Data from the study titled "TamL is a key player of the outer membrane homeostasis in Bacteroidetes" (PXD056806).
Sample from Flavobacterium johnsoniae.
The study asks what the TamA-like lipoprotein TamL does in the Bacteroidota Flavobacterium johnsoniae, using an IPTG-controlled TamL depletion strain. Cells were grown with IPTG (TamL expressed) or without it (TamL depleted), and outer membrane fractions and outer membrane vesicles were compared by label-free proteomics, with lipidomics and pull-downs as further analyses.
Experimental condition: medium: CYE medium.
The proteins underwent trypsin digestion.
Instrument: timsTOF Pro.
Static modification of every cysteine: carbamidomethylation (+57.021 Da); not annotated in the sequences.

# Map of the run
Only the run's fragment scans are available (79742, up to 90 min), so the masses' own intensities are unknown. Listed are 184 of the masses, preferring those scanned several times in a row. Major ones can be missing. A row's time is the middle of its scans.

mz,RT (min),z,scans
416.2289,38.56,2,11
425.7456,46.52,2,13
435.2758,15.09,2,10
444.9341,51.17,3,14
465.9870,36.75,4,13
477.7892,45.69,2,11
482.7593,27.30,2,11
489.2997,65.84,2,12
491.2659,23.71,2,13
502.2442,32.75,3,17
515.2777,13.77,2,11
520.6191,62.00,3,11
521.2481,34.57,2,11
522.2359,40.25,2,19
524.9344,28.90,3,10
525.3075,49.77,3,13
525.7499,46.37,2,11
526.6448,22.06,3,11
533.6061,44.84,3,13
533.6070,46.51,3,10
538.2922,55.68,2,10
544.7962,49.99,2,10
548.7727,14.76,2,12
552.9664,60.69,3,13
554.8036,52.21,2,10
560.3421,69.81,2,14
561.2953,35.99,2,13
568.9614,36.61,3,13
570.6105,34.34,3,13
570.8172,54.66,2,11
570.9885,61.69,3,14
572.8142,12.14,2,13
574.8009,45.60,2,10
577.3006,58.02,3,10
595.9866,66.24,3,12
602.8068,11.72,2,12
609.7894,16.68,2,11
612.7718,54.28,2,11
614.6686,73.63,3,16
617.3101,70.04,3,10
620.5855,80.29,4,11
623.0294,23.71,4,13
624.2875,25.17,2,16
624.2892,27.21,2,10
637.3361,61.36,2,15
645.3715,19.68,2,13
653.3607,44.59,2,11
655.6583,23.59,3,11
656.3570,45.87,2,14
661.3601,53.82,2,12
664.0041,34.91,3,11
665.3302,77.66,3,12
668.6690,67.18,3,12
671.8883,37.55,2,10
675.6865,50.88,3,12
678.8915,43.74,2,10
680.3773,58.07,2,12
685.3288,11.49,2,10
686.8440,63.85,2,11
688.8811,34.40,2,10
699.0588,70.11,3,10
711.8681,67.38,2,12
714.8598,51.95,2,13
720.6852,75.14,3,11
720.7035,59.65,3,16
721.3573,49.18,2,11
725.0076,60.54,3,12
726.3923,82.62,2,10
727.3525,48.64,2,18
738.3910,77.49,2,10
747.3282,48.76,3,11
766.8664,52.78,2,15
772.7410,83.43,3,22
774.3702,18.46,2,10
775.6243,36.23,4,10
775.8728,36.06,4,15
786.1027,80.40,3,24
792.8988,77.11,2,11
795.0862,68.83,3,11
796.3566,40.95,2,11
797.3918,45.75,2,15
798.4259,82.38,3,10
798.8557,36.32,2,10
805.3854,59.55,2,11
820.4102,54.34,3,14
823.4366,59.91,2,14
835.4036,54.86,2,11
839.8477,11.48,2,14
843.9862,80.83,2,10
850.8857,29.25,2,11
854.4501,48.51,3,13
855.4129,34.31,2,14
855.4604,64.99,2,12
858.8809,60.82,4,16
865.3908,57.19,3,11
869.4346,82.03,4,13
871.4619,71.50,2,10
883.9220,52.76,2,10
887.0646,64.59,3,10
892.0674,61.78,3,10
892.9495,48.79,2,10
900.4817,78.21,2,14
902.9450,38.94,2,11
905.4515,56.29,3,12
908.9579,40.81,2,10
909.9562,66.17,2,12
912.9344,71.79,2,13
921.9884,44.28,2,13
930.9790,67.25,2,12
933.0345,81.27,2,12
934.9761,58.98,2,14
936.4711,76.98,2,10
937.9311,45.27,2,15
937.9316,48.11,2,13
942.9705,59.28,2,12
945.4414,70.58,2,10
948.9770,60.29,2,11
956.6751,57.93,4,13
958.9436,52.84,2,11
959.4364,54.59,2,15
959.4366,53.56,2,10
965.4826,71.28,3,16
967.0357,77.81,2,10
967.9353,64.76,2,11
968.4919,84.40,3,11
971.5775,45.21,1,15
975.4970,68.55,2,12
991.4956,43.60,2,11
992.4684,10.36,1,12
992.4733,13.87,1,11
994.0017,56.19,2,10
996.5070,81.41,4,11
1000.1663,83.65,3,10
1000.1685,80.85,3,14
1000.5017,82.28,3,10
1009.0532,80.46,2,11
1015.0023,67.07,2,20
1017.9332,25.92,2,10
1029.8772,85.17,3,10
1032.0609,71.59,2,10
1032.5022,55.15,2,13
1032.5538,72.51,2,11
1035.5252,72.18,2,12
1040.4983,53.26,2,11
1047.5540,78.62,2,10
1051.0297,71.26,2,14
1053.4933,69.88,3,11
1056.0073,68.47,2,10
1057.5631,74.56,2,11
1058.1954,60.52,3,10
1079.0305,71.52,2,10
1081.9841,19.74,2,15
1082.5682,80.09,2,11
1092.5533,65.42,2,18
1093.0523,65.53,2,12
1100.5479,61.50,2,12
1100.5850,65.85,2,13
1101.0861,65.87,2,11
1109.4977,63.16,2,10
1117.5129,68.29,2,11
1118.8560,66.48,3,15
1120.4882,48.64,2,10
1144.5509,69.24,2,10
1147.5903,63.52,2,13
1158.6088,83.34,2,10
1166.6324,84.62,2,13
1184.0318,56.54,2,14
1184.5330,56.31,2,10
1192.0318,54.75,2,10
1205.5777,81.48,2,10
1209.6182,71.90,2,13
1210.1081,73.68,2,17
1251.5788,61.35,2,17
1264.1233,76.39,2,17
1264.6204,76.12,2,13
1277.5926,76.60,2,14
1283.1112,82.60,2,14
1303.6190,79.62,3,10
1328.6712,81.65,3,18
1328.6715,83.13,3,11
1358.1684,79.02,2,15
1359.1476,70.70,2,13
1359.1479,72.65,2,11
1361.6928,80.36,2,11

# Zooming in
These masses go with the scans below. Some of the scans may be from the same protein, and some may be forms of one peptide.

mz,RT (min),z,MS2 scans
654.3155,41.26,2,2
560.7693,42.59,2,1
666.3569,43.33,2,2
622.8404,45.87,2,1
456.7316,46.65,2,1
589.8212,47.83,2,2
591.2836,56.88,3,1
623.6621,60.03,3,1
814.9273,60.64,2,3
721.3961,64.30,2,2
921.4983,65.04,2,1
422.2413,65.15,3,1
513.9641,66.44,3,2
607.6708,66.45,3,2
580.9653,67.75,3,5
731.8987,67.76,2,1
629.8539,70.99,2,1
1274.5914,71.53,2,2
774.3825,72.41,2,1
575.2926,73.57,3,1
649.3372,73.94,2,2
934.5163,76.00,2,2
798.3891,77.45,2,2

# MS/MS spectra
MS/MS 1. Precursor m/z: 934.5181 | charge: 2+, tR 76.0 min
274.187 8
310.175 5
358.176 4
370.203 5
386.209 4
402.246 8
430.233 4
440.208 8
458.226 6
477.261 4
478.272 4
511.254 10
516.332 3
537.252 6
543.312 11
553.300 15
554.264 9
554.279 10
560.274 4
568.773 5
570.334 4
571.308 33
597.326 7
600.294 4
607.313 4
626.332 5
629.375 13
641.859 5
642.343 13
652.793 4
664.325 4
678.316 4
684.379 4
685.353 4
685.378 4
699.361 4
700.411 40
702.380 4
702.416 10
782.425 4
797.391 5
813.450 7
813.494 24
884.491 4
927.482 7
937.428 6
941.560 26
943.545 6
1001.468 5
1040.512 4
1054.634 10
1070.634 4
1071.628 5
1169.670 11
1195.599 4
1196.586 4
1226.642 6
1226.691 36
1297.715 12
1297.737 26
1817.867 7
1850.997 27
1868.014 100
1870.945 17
Annotated peaks: 1868.014 (precursor), 700.411 (y(6)), 1226.691 (y(11)), 571.308 (b(5)), 941.560 (y(8)), 813.494 (y(7)), 553.300 (b(5)-H2O), 629.375 (y(5)), 642.343 (b(6)), 1297.715 (y(12)), 543.312 (a(5)), 1169.670 (y(10)), 1054.634 (y(9)), 554.279 (b(5)-NH3), 274.187 (y(2)), 440.208 (b(4)-H2O), 402.246 (y(3)), 813.450 (y(15)^2), 927.482 (b(9)), 458.226 (b(4)), 699.361 (b(7)), 430.233 (a(4))
Rank 1: ELTNLAGDLQIANLQVR, 99%
Source protein: Peptidoglycan-binding LysM (Fjoh_4527, A5FB92)

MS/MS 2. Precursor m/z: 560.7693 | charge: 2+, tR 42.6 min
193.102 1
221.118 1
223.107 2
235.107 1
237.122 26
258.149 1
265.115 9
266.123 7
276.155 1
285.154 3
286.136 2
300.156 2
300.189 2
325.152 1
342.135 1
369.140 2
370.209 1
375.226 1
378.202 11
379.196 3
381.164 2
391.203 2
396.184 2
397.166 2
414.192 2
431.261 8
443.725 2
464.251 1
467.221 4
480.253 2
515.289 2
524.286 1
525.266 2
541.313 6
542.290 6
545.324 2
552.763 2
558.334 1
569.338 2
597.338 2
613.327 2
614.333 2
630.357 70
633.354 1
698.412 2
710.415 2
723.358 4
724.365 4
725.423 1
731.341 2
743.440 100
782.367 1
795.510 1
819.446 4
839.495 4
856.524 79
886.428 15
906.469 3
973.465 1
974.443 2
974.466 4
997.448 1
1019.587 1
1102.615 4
Annotated peaks: 886.428 (y(7)), 542.290 (y(5)-H2O), 723.358 (y(6)), 443.725 (y(7)^2), 731.341 (b(6)), 235.107 (b(2)), 973.465 (y(8)), 258.149 (y(2)-H2O), 276.155 (y(2))
Rank 1: FSYYGINEK, 90%
Source protein: DUF3857 domain-containing protein (Fjoh_1568, A5FJM6)
Likely interfering peptide: TYIIAQNGLK [z=2] - 378.202 (b(3)), 431.261 (y(4)), 630.357 (y(6)), 743.440 (y(7)), 856.524 (y(8)), 1019.587 (y(9))

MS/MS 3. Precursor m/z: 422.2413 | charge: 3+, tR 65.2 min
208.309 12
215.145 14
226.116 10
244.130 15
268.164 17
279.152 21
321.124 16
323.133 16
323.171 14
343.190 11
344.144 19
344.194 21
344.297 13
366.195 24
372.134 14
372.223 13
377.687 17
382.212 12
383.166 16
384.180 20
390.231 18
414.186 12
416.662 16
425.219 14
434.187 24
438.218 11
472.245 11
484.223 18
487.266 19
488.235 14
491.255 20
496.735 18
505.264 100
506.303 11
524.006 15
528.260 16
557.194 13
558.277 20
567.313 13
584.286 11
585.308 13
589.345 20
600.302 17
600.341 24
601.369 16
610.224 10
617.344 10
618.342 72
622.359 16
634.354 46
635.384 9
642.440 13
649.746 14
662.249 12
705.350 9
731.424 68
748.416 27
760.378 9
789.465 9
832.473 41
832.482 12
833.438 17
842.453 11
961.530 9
Annotated peaks: 505.264 (y(4)), 618.342 (y(5)), 731.424 (y(6)), 600.341 (y(5)-H2O), 344.144 (int IDD), 390.231 (y(3)), 268.164 (b(3)-H2O), 244.130 (y(4)-H2O^2), 488.235 (y(4)-NH3), 372.223 (y(3)-H2O), 832.482 (y(7)), 961.530 (y(8)-H2O)
Rank 1: ATLFTLIDDKK, 99%
Source protein: Glutaminyl-tRNA synthetase (Fjoh_1741, A5FJ48)

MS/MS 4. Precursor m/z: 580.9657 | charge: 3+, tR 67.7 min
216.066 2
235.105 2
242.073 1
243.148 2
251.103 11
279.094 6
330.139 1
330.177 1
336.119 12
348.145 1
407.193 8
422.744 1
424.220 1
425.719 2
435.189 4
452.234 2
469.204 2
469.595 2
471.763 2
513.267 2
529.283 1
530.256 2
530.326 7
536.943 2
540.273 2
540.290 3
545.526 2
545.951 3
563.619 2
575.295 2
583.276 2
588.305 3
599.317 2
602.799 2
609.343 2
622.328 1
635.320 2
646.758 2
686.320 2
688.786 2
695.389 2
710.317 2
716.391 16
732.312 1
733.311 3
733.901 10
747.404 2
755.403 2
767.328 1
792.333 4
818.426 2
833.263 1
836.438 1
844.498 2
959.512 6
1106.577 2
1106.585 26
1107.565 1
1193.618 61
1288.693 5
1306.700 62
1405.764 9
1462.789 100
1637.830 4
Annotated peaks: 1462.789 (y(13)), 1306.700 (y(11)), 1193.618 (y(10)), 1106.585 (y(9)), 716.391 (y(6)), 336.119 (b(3)), 251.103 (a(2)), 1405.764 (y(12)), 407.193 (a(4)), 530.326 (y(4)), 279.094 (b(2)), 959.512 (y(8)), 1288.693 (y(11)-H2O), 435.189 (b(4)), 588.305 (y(10)-H2O^2), 575.295 (precursor-NH3^3), 530.256 (b(5)-H2O), 844.498 (y(7)), 422.744 (y(7)^2)
Rank 1: DYGVISFDKGEEIIR, 99%
Source protein: NTE family protein (SAMN05444388_10988, A0A1M5S1J3)

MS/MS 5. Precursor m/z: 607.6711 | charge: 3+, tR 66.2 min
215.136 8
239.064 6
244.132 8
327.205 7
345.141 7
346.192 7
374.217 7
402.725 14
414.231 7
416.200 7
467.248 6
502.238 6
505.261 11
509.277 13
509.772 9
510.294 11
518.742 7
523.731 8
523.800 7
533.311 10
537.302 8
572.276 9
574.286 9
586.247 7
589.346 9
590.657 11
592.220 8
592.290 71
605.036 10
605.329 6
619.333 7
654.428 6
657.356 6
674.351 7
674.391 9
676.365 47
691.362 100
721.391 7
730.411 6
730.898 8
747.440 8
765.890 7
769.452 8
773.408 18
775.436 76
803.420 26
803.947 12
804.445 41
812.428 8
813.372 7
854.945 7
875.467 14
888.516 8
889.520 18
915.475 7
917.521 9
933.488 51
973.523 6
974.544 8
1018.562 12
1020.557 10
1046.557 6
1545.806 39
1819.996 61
Annotated peaks: 691.362 (y(6)), 775.436 (b(7)), 592.290 (y(5)), 933.488 (y(8)), 676.365 (b(6)), 804.445 (y(7)), 402.725 (y(7)^2), 509.277 (b(9)^2), 803.947 (y(14)^2), 505.261 (y(4)), 574.286 (y(5)-H2O), 888.516 (b(8)), 244.132 (y(4)-H2O^2), 215.136 (b(2)), 747.440 (a(7)), 915.475 (y(8)-H2O), 414.231 (int KDAV), 721.391 (y(13)-H2O^2), 605.329 (b(5)), 657.356 (y(12)-H2O^2), 730.411 (y(13)^2), 1046.557 (y(9)), 467.248 (y(8)^2)
Rank 1: TIFKDAVIEIVSDDKK, 99%
Source protein: DUF3857 domain-containing protein (Fjoh_1568, A5FJM6)

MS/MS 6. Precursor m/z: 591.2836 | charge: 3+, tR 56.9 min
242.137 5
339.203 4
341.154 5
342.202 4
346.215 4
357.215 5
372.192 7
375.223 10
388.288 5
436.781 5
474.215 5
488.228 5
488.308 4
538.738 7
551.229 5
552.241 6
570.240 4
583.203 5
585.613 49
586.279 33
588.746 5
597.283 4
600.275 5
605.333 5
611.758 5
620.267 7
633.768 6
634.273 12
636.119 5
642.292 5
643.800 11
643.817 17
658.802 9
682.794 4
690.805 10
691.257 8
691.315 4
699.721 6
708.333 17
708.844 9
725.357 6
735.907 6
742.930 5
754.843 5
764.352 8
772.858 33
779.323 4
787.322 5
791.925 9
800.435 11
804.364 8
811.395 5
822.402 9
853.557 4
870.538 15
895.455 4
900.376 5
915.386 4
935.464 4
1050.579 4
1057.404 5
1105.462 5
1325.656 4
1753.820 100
Annotated peaks: 585.613 (precursor-NH3^3), 772.858 (y(12)^2), 708.333 (y(11)^2), 643.817 (y(10)^2), 690.805 (b(11)-NH3^2), 375.223 (y(3)), 822.402 (y(13)^2), 764.352 (y(12)-NH3^2), 804.364 (b(13)-H2O^2), 552.241 (b(9)-H2O^2), 633.768 (b(10)-H2O^2), 811.395 (y(6)), 357.215 (y(3)-H2O), 342.202 (int LLD), 488.308 (y(4))
Rank 1: QVEEGRDFCYLLDK, 99%
Source protein: DUF3857 domain-containing protein (Fjoh_1568, A5FJM6)

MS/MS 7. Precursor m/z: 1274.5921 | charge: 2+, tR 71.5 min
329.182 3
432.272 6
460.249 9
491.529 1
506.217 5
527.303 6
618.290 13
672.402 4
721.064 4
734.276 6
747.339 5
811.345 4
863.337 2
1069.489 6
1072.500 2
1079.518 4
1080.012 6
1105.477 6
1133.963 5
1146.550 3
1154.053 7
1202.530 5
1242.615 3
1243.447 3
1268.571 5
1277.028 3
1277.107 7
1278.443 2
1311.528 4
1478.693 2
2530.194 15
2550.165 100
Annotated peaks: 618.290 (b(5)), 460.249 (y(4)), 1080.012 (y(19)^2 isotope), 672.402 (y(6)), 1079.518 (y(19)^2), 329.182 (y(3)-NH3), 1146.550 (y(10)), 1072.500 (b(9))
Rank 1: NEFNLDPIESNEETDEIVNQAK, 90%
Source protein: SMI1/KNR4 family protein (SAMN05444388_11049, A0A1M5SLN3)

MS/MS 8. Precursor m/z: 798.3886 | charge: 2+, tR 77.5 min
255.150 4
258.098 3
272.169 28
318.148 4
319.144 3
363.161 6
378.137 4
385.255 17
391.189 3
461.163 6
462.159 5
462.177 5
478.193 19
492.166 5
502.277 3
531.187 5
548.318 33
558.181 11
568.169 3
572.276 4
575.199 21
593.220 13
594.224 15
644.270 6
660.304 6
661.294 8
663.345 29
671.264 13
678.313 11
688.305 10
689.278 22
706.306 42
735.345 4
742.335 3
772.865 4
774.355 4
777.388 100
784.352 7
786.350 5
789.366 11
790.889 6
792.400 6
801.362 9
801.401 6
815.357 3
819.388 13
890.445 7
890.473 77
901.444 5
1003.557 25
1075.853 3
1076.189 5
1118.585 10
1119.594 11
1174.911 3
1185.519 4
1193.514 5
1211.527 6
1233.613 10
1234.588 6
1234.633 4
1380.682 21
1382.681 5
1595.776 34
Annotated peaks: 777.388 (y(6)), 890.473 (y(7)), 706.306 (b(6)), 1595.776 (precursor), 548.318 (y(4)), 663.345 (y(5)), 272.169 (y(2)), 1003.557 (y(8)), 689.278 (b(6)-NH3), 1380.682 (y(11)), 478.193 (b(4)), 385.255 (y(3)), 593.220 (b(5)), 819.388 (b(7)), 1119.594 (y(9) isotope), 678.313 (a(6)), 1118.585 (y(9)), 1233.613 (y(10)), 363.161 (b(3)), 1211.527 (b(10)), 461.163 (b(4)-NH3), 1193.514 (b(10)-H2O), 502.277 (y(8)^2)
Rank 1: TNFDDLINDYIPR, 99%
Source protein: NTE family protein (SAMN05444388_10988, A0A1M5S1J3)

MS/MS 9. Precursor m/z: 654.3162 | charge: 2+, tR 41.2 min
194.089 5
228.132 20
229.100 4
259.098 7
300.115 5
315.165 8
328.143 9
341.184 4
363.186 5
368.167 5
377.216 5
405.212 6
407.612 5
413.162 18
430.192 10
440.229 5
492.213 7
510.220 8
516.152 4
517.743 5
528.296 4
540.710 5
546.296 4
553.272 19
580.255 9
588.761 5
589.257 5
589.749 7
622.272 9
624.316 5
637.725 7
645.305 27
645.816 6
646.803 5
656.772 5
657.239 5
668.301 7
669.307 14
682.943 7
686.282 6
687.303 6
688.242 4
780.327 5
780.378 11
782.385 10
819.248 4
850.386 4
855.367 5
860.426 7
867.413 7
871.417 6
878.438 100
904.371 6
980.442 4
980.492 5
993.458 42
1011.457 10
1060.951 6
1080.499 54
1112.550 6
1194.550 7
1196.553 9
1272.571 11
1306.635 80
Annotated peaks: 878.438 (y(7)), 1080.499 (y(9)), 993.458 (y(8)), 645.305 (precursor-H2O^2), 228.132 (b(2)), 553.272 (y(4)), 413.162 (b(4)-NH3), 430.192 (b(4)), 315.165 (b(3)), 510.220 (b(5)-NH3), 860.426 (y(7)-H2O), 1194.550 (y(10)), 668.301 (y(5)), 589.257 (y(10)-NH3^2), 588.761 (y(10)-H2O^2)
Rank 1: INSDPLDNYTR, 99%
Source protein: NTE family protein (SAMN05444388_10988, A0A1M5S1J3)

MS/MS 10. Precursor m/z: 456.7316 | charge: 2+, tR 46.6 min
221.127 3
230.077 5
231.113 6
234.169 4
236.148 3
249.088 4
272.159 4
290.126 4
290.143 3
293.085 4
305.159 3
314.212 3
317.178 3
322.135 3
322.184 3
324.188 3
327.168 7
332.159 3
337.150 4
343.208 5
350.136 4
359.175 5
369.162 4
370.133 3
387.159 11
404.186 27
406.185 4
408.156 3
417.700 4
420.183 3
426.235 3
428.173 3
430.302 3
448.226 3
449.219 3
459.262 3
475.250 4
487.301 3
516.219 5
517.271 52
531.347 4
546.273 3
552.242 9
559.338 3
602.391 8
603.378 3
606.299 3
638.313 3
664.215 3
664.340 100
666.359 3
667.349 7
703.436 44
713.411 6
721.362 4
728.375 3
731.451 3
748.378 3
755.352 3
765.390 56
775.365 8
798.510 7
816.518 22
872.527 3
Annotated peaks: 664.340 (y(5)), 765.390 (y(6)), 517.271 (y(4)), 404.186 (y(3)), 387.159 (y(3)-NH3), 231.113 (b(2)-H2O), 230.077 (int ND), 448.226 (precursor-NH3^2), 290.143 (y(2)), 606.299 (b(5)-NH3), 221.127 (a(2))
Rank 1: FTFINDR, 99%
Source protein: DUF3857 domain-containing protein (Fjoh_1568, A5FJM6)

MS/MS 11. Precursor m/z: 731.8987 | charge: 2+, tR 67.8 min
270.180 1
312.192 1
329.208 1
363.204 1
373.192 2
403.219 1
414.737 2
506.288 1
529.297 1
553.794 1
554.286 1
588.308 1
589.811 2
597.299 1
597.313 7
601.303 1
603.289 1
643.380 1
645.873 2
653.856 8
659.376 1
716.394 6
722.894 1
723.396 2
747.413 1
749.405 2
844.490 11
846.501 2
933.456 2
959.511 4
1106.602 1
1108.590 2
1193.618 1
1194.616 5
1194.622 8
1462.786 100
Against scan 4, this peptide measures about 278.09 Da lighter. Shared peaks include scan 4's y(6), y(7), y(8), y(9) and y(10).
Annotated peaks: 1462.786 (precursor), 844.490 (y(7)), 653.856 (y(11)^2), 597.313 (y(10)^2), 716.394 (y(6)), 959.511 (y(8)), 723.396 (precursor-NH3^2), 933.456 (b(9)), 588.308 (b(11)^2), 1106.602 (y(9)), 747.413 (b(7)), 601.303 (b(6)-H2O), 270.180 (b(3)), 1193.618 (y(10)), 722.894 (precursor-H2O^2), 553.794 (y(9)^2), 659.376 (y(5))
Rank 1: GVISFDKGEEIIR, 99%
Source protein: NTE family protein (SAMN05444388_10988, A0A1M5S1J3)

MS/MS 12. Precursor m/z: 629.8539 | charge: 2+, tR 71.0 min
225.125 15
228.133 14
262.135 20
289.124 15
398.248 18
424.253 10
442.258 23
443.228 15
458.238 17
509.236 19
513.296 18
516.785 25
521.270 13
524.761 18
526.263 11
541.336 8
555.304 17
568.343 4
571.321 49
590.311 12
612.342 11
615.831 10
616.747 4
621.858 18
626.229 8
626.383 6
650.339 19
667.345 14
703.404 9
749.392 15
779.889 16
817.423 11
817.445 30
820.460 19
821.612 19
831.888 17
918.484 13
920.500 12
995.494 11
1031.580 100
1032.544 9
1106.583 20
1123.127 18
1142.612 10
Annotated peaks: 1031.580 (y(9)), 571.321 (y(10)-H2O^2), 817.445 (y(7)), 442.258 (b(4)), 262.135 (y(2)), 228.133 (b(2)), 918.484 (y(8)), 590.311 (y(5)), 424.253 (b(4)-H2O), 1142.612 (y(10)-NH3), 703.404 (y(6))
Rank 1: VQITNLQSIDK, 99%
Source protein: NTE family protein (SAMN05444388_10988, A0A1M5S1J3)

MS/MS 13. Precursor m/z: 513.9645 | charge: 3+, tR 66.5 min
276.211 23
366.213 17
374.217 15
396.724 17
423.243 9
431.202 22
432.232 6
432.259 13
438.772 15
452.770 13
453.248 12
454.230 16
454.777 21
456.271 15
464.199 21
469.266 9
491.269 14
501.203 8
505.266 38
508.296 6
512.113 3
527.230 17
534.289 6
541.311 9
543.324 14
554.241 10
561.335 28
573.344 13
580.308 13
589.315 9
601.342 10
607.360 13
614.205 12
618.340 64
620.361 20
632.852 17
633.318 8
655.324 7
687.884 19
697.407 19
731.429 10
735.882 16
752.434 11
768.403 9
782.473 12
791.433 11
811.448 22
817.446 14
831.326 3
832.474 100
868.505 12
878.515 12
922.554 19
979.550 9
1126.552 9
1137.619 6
Compared with scan 3, this peptide measures about 275.17 Da heavier. The peaks in common include that scan's y(4), y(5), y(6) and y(7).
Annotated peaks: 832.474 (y(7)), 618.340 (y(5)), 505.266 (y(4)), 561.335 (b(5)), 922.554 (b(8)), 366.213 (y(6)^2), 632.852 (y(11)^2), 396.724 (b(7)-NH3^2), 543.324 (b(5)-H2O), 452.770 (b(8)-H2O^2), 791.433 (b(7)-H2O), 731.429 (y(6)), 979.550 (y(8)), 508.296 (precursor-NH3^3)
Rank 1: FKATLFTLIDDKK, 99%
Source protein: Glutaminyl-tRNA synthetase (Fjoh_1741, A5FJ48)

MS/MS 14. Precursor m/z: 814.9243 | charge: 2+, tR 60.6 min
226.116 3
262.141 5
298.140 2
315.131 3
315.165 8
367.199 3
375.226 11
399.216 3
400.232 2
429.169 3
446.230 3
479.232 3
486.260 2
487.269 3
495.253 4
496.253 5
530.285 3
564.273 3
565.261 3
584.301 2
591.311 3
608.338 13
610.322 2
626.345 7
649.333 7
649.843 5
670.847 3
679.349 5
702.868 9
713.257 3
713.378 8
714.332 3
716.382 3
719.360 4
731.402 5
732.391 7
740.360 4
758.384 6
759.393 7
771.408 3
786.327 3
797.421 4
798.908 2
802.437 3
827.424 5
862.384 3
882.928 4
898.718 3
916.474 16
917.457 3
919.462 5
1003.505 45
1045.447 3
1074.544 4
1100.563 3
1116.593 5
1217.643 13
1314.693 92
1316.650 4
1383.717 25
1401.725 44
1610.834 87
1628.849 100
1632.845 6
Annotated peaks: 1628.849 (precursor), 1314.693 (y(12)), 1003.505 (y(9)), 1401.725 (y(13)), 1383.717 (y(13)-H2O), 916.474 (y(8)), 608.338 (b(6)-H2O), 1217.643 (y(11)), 375.226 (y(3)), 713.378 (b(7)), 315.165 (b(3)), 626.345 (b(6)), 649.333 (y(12)-NH3^2), 758.384 (y(14)^2), 262.141 (y(2)), 827.424 (b(8)), 1116.593 (y(10)), 731.402 (y(6)), 495.253 (b(5)-H2O), 802.437 (y(7)), 315.131 (int NAE), 298.140 (b(3)-NH3), 584.301 (int PTLSNA)
Rank 1: INSPTLSNAENIIDK, 99%
Source protein: NTE family protein (SAMN05444388_10988, A0A1M5S1J3)

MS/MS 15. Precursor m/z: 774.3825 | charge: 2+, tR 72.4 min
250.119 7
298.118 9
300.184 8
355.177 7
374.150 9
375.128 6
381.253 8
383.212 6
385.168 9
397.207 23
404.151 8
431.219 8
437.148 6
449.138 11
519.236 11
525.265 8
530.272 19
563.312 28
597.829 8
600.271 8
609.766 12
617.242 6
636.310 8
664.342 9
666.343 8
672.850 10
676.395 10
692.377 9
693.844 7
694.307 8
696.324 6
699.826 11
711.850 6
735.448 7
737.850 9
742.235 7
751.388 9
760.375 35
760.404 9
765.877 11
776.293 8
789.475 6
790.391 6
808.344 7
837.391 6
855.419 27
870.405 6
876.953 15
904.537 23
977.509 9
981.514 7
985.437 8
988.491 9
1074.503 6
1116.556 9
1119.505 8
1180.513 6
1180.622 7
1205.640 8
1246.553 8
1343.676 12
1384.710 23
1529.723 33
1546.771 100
Annotated peaks: 563.312 (y(5)), 1343.676 (y(11)), 676.395 (y(6)), 985.437 (b(8)), 1180.622 (y(10)), 742.235 (b(6)-NH3), 789.475 (y(7))
Rank 1: GM[Oxidation]YNYNLLSSLTR, 90%
Source protein: NTE family protein (SAMN05444388_10988, A0A1M5S1J3)

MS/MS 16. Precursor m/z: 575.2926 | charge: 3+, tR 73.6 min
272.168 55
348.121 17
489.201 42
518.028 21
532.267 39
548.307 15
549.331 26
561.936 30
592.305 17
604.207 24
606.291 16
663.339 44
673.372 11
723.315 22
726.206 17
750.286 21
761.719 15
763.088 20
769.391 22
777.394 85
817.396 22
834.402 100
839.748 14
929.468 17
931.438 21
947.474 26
Relative to scan 8, the neutral mass is about 128.09 Da heavier. The peaks in common include that scan's y(2), y(5) and y(6). Moved by the same mass: that scan's b(4) to 606.291 (b(5) here), b(6) to 834.402 (b(7) here), b(7) to 947.474 (b(8) here).
Annotated peaks: 834.402 (b(7)), 777.394 (y(6)), 272.168 (y(2)), 663.339 (y(5)), 947.474 (b(8)), 929.468 (b(8)-H2O), 606.291 (b(5))
Rank 1: KTNFDDLINDYIPR, 90%
Source protein: NTE family protein (SAMN05444388_10988, A0A1M5S1J3)

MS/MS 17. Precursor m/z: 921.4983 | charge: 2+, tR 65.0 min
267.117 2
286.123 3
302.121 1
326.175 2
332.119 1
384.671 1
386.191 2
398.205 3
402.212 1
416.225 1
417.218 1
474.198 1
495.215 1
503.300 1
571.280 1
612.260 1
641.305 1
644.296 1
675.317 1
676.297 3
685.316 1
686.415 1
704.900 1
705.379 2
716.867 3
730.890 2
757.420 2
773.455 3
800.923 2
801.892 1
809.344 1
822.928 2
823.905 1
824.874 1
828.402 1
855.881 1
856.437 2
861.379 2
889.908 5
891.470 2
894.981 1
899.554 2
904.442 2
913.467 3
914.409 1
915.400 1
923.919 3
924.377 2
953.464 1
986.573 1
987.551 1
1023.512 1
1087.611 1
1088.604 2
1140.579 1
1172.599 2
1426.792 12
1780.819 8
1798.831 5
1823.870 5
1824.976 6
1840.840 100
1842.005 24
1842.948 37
Annotated peaks: 1842.005 (precursor), 1426.792 (y(13)), 398.205 (b(5)-H2O), 773.455 (y(7)), 856.437 (b(9)), 705.379 (y(13)-NH3^2), 800.923 (y(15)^2), 757.420 (y(14)^2), 986.573 (y(9)), 704.900 (y(13)-H2O^2), 686.415 (y(6)), 953.464 (b(10)-NH3), 1087.611 (y(10))
Rank 1: AGISSPEITNVSAINQIK, 90%
Source protein: Methylmalonyl-CoA mutase metallochaperone MeaB (SAMN05444388_102603, A0A1M5JLZ7)

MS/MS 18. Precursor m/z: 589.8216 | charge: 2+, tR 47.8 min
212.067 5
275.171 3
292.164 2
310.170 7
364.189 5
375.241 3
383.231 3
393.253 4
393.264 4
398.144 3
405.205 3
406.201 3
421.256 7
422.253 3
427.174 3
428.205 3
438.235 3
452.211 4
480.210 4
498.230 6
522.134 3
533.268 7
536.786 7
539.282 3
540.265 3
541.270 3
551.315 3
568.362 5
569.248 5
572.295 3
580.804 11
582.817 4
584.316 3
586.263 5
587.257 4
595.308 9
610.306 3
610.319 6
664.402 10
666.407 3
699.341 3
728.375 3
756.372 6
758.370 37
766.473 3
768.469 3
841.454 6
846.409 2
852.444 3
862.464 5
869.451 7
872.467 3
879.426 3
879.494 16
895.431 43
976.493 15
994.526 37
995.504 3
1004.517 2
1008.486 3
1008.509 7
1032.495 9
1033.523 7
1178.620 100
Annotated peaks: 1178.620 (precursor), 895.431 (y(7)), 758.370 (y(6)), 580.804 (precursor-H2O^2), 1032.495 (b(9)), 595.308 (y(5)), 869.451 (b(8)), 1008.509 (y(8)), 421.256 (b(4)), 310.170 (y(2)), 533.268 (y(9)^2), 756.372 (b(7)), 841.454 (a(8)), 699.341 (b(6)), 584.316 (b(5)), 728.375 (a(7)), 1004.517 (a(9)), 292.164 (y(2)-H2O)
Rank 1: LGLHYDGLYK, 90%
Source protein: NTE family protein (SAMN05444388_10988, A0A1M5S1J3)

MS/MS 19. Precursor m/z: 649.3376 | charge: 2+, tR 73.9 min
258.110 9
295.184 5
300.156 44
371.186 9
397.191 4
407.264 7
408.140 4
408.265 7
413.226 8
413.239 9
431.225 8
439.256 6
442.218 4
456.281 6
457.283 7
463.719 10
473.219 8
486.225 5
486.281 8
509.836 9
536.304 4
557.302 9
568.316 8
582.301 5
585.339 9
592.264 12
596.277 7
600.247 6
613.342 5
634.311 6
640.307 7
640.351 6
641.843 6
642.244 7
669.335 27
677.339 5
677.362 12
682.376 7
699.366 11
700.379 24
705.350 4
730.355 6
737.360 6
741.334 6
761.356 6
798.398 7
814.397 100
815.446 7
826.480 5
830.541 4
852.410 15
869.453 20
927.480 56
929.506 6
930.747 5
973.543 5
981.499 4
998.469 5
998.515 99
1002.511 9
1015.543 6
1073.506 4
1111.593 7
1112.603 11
Annotated peaks: 814.397 (y(6)), 998.515 (y(8)), 927.480 (y(7)), 300.156 (b(3)), 699.366 (y(5)), 371.186 (b(4)), 413.239 (int DIAL), 407.264 (y(3)), 1111.593 (y(9)), 536.304 (y(4)), 408.140 (int DYE), 981.499 (y(8)-NH3)
Rank 1: ADIALDYEIFK, 99%
Source protein: NTE family protein (SAMN05444388_10988, A0A1M5S1J3)

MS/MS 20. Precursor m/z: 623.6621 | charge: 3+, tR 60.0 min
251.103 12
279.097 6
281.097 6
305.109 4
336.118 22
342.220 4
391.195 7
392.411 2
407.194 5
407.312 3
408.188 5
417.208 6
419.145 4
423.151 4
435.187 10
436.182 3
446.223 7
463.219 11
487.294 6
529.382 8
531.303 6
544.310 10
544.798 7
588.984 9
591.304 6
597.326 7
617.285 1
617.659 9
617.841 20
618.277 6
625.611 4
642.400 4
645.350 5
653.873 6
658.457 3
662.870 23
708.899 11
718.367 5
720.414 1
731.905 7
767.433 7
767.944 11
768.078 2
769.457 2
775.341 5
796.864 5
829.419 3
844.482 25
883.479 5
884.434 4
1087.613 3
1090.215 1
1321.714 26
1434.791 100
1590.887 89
Relative to scan 4, this peptide measures about 128.09 Da heavier. Recurring here: scan 4's b(2), b(3) and b(4). Moved by the same mass: that scan's y(6) to 844.482 (y(7) here), y(8) to 1087.613 (y(9) here), y(10) to 1321.714 (y(11) here), y(11) to 1434.791 (y(12) here), y(13) to 1590.887 (y(14) here).
Annotated peaks: 1434.791 (y(12)), 1590.887 (y(14)), 1321.714 (y(11)), 844.482 (y(7)), 336.118 (b(3)), 617.841 (y(10)^2), 251.103 (a(2)), 708.899 (y(12)-H2O^2), 463.219 (int ISFD), 544.310 (y(9)^2), 435.187 (b(4)), 617.659 (precursor-H2O^3), 529.382 (y(4)), 767.433 (y(13)^2), 391.195 (int FDK), 279.097 (b(2)), 407.194 (a(4)), 1087.613 (y(9)), 769.457 (y(6)-H2O), 617.285 (b(6)-H2O)
Rank 1: DYGVISFDKGEEIIRK, 99%
Source protein: NTE family protein (SAMN05444388_10988, A0A1M5S1J3)

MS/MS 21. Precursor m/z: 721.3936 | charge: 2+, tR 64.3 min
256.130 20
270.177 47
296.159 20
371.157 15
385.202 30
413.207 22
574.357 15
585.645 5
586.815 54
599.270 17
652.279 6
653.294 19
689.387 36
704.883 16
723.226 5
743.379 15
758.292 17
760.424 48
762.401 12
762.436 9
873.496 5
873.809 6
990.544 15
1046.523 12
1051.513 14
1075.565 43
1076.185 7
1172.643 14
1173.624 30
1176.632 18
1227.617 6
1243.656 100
Annotated peaks: 1243.656 (y(12)), 586.815 (y(11)^2), 760.424 (y(7)), 270.177 (b(3)), 1075.565 (y(10)), 689.387 (y(6)), 413.207 (int PSDL), 256.130 (int APS), 599.270 (int PSDLAD), 371.157 (int APSD), 574.357 (y(5)), 743.379 (y(7)-NH3), 1051.513 (b(11)-H2O), 873.496 (y(8))
Rank 1: VVAPSDLADSNLLK, 90%
Source protein: Peptidoglycan peptidase (Fjoh_3515, A5FE39)

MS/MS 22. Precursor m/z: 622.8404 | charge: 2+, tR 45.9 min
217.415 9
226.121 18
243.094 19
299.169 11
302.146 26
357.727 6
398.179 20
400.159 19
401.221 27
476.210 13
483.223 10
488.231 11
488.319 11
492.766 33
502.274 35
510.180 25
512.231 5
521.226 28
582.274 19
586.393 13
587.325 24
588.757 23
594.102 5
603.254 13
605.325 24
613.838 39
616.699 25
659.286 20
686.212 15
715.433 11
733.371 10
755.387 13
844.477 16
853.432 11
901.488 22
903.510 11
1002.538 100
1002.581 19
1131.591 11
Annotated peaks: 1002.538 (y(9)), 613.838 (precursor-H2O^2), 492.766 (y(9)-H2O^2), 901.488 (y(8)), 659.286 (b(6)), 844.477 (y(7)), 586.393 (y(5)), 715.433 (y(6)), 853.432 (b(8)-H2O), 1131.591 (y(10)), 512.231 (b(5)-H2O)
Rank 1: IETGEEVLLNK, 99%
Source protein: NTE family protein (SAMN05444388_10988, A0A1M5S1J3)

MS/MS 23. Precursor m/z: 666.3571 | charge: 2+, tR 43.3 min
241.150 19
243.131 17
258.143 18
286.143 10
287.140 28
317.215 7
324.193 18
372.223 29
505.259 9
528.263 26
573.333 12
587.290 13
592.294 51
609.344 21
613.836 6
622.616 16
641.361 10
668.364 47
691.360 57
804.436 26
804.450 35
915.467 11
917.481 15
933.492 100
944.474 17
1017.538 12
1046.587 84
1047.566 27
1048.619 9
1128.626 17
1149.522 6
Relative to scan 5, the neutral mass is about 489.29 Da lighter. Recurring here: that scan's y(4), y(5), y(6), y(7) and y(8). Moved by the same mass: scan 5's b(7) to 286.143 (b(3) here).
Annotated peaks: 933.492 (y(8)), 1046.587 (y(9)), 691.360 (y(6)), 592.294 (y(5)), 804.450 (y(7)), 372.223 (y(3)-H2O), 528.263 (b(5)), 258.143 (a(3)), 1128.626 (y(10)-NH3), 573.333 (y(10)^2), 915.467 (y(8)-H2O), 286.143 (b(3)), 641.361 (b(6)), 505.259 (y(4))
Rank 1: DAVIEIVSDDKK, 99%
Source protein: DUF3857 domain-containing protein (Fjoh_1568, A5FJM6)

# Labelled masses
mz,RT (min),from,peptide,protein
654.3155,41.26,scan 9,INSDPLDNYTR,NTE family protein (A0A1M5S1J3)
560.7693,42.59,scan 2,FSYYGINEK,DUF3857 domain-containing protein (A5FJM6)
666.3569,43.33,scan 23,DAVIEIVSDDKK,DUF3857 domain-containing protein (A5FJM6)
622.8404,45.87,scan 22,IETGEEVLLNK,NTE family protein (A0A1M5S1J3)
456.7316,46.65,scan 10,FTFINDR,DUF3857 domain-containing protein (A5FJM6)
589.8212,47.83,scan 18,LGLHYDGLYK,NTE family protein (A0A1M5S1J3)
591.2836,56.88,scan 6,QVEEGRDFCYLLDK,DUF3857 domain-containing protein (A5FJM6)
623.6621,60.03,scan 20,DYGVISFDKGEEIIRK,NTE family protein (A0A1M5S1J3)
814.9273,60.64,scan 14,INSPTLSNAENIIDK,NTE family protein (A0A1M5S1J3)
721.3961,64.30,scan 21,VVAPSDLADSNLLK,Peptidoglycan peptidase (A5FE39)
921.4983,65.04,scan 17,AGISSPEITNVSAINQIK,Methylmalonyl-CoA mutase metallochaperone MeaB (A0A1M5JLZ7)
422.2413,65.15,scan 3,ATLFTLIDDKK,Glutaminyl-tRNA synthetase (A5FJ48)
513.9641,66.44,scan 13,FKATLFTLIDDKK,Glutaminyl-tRNA synthetase (A5FJ48)
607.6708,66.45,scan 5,TIFKDAVIEIVSDDKK,DUF3857 domain-containing protein (A5FJM6)
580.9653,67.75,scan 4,DYGVISFDKGEEIIR,NTE family protein (A0A1M5S1J3)
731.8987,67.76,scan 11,GVISFDKGEEIIR,NTE family protein (A0A1M5S1J3)
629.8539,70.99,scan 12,VQITNLQSIDK,NTE family protein (A0A1M5S1J3)
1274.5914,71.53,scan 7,NEFNLDPIESNEETDEIVNQAK,SMI1/KNR4 family protein (A0A1M5SLN3)
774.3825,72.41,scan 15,GM[Oxidation]YNYNLLSSLTR,NTE family protein (A0A1M5S1J3)
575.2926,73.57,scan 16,KTNFDDLINDYIPR,NTE family protein (A0A1M5S1J3)
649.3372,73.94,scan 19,ADIALDYEIFK,NTE family protein (A0A1M5S1J3)
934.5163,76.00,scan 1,ELTNLAGDLQIANLQVR,Peptidoglycan-binding LysM (A5FB92)
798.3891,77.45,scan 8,TNFDDLINDYIPR,NTE family protein (A0A1M5S1J3)

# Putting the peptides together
- Scans 2, 5, 6, 10 and 23: 5 peptides of DUF3857 domain-containing protein (Fjoh_1568, A5FJM6). These scans cover residues 40-53, 188-194, 431-439 and 502-517 of its 673 residues.
- Scans 3 and 13: 2 peptides of Glutaminyl-tRNA synthetase (Fjoh_1741, A5FJ48). These scans cover residues 94-106 of its 106 residues.
- Scans 4, 8, 9, 11, 12, 14, 15, 16, 18, 19, 20 and 22: 12 peptides of NTE family protein (SAMN05444388_10988, A0A1M5S1J3). These scans cover residues 113-126, 160-172, 194-204, 276-286, 304-319, 358-368, 432-441, 550-564 and 682-692 of its 760 residues.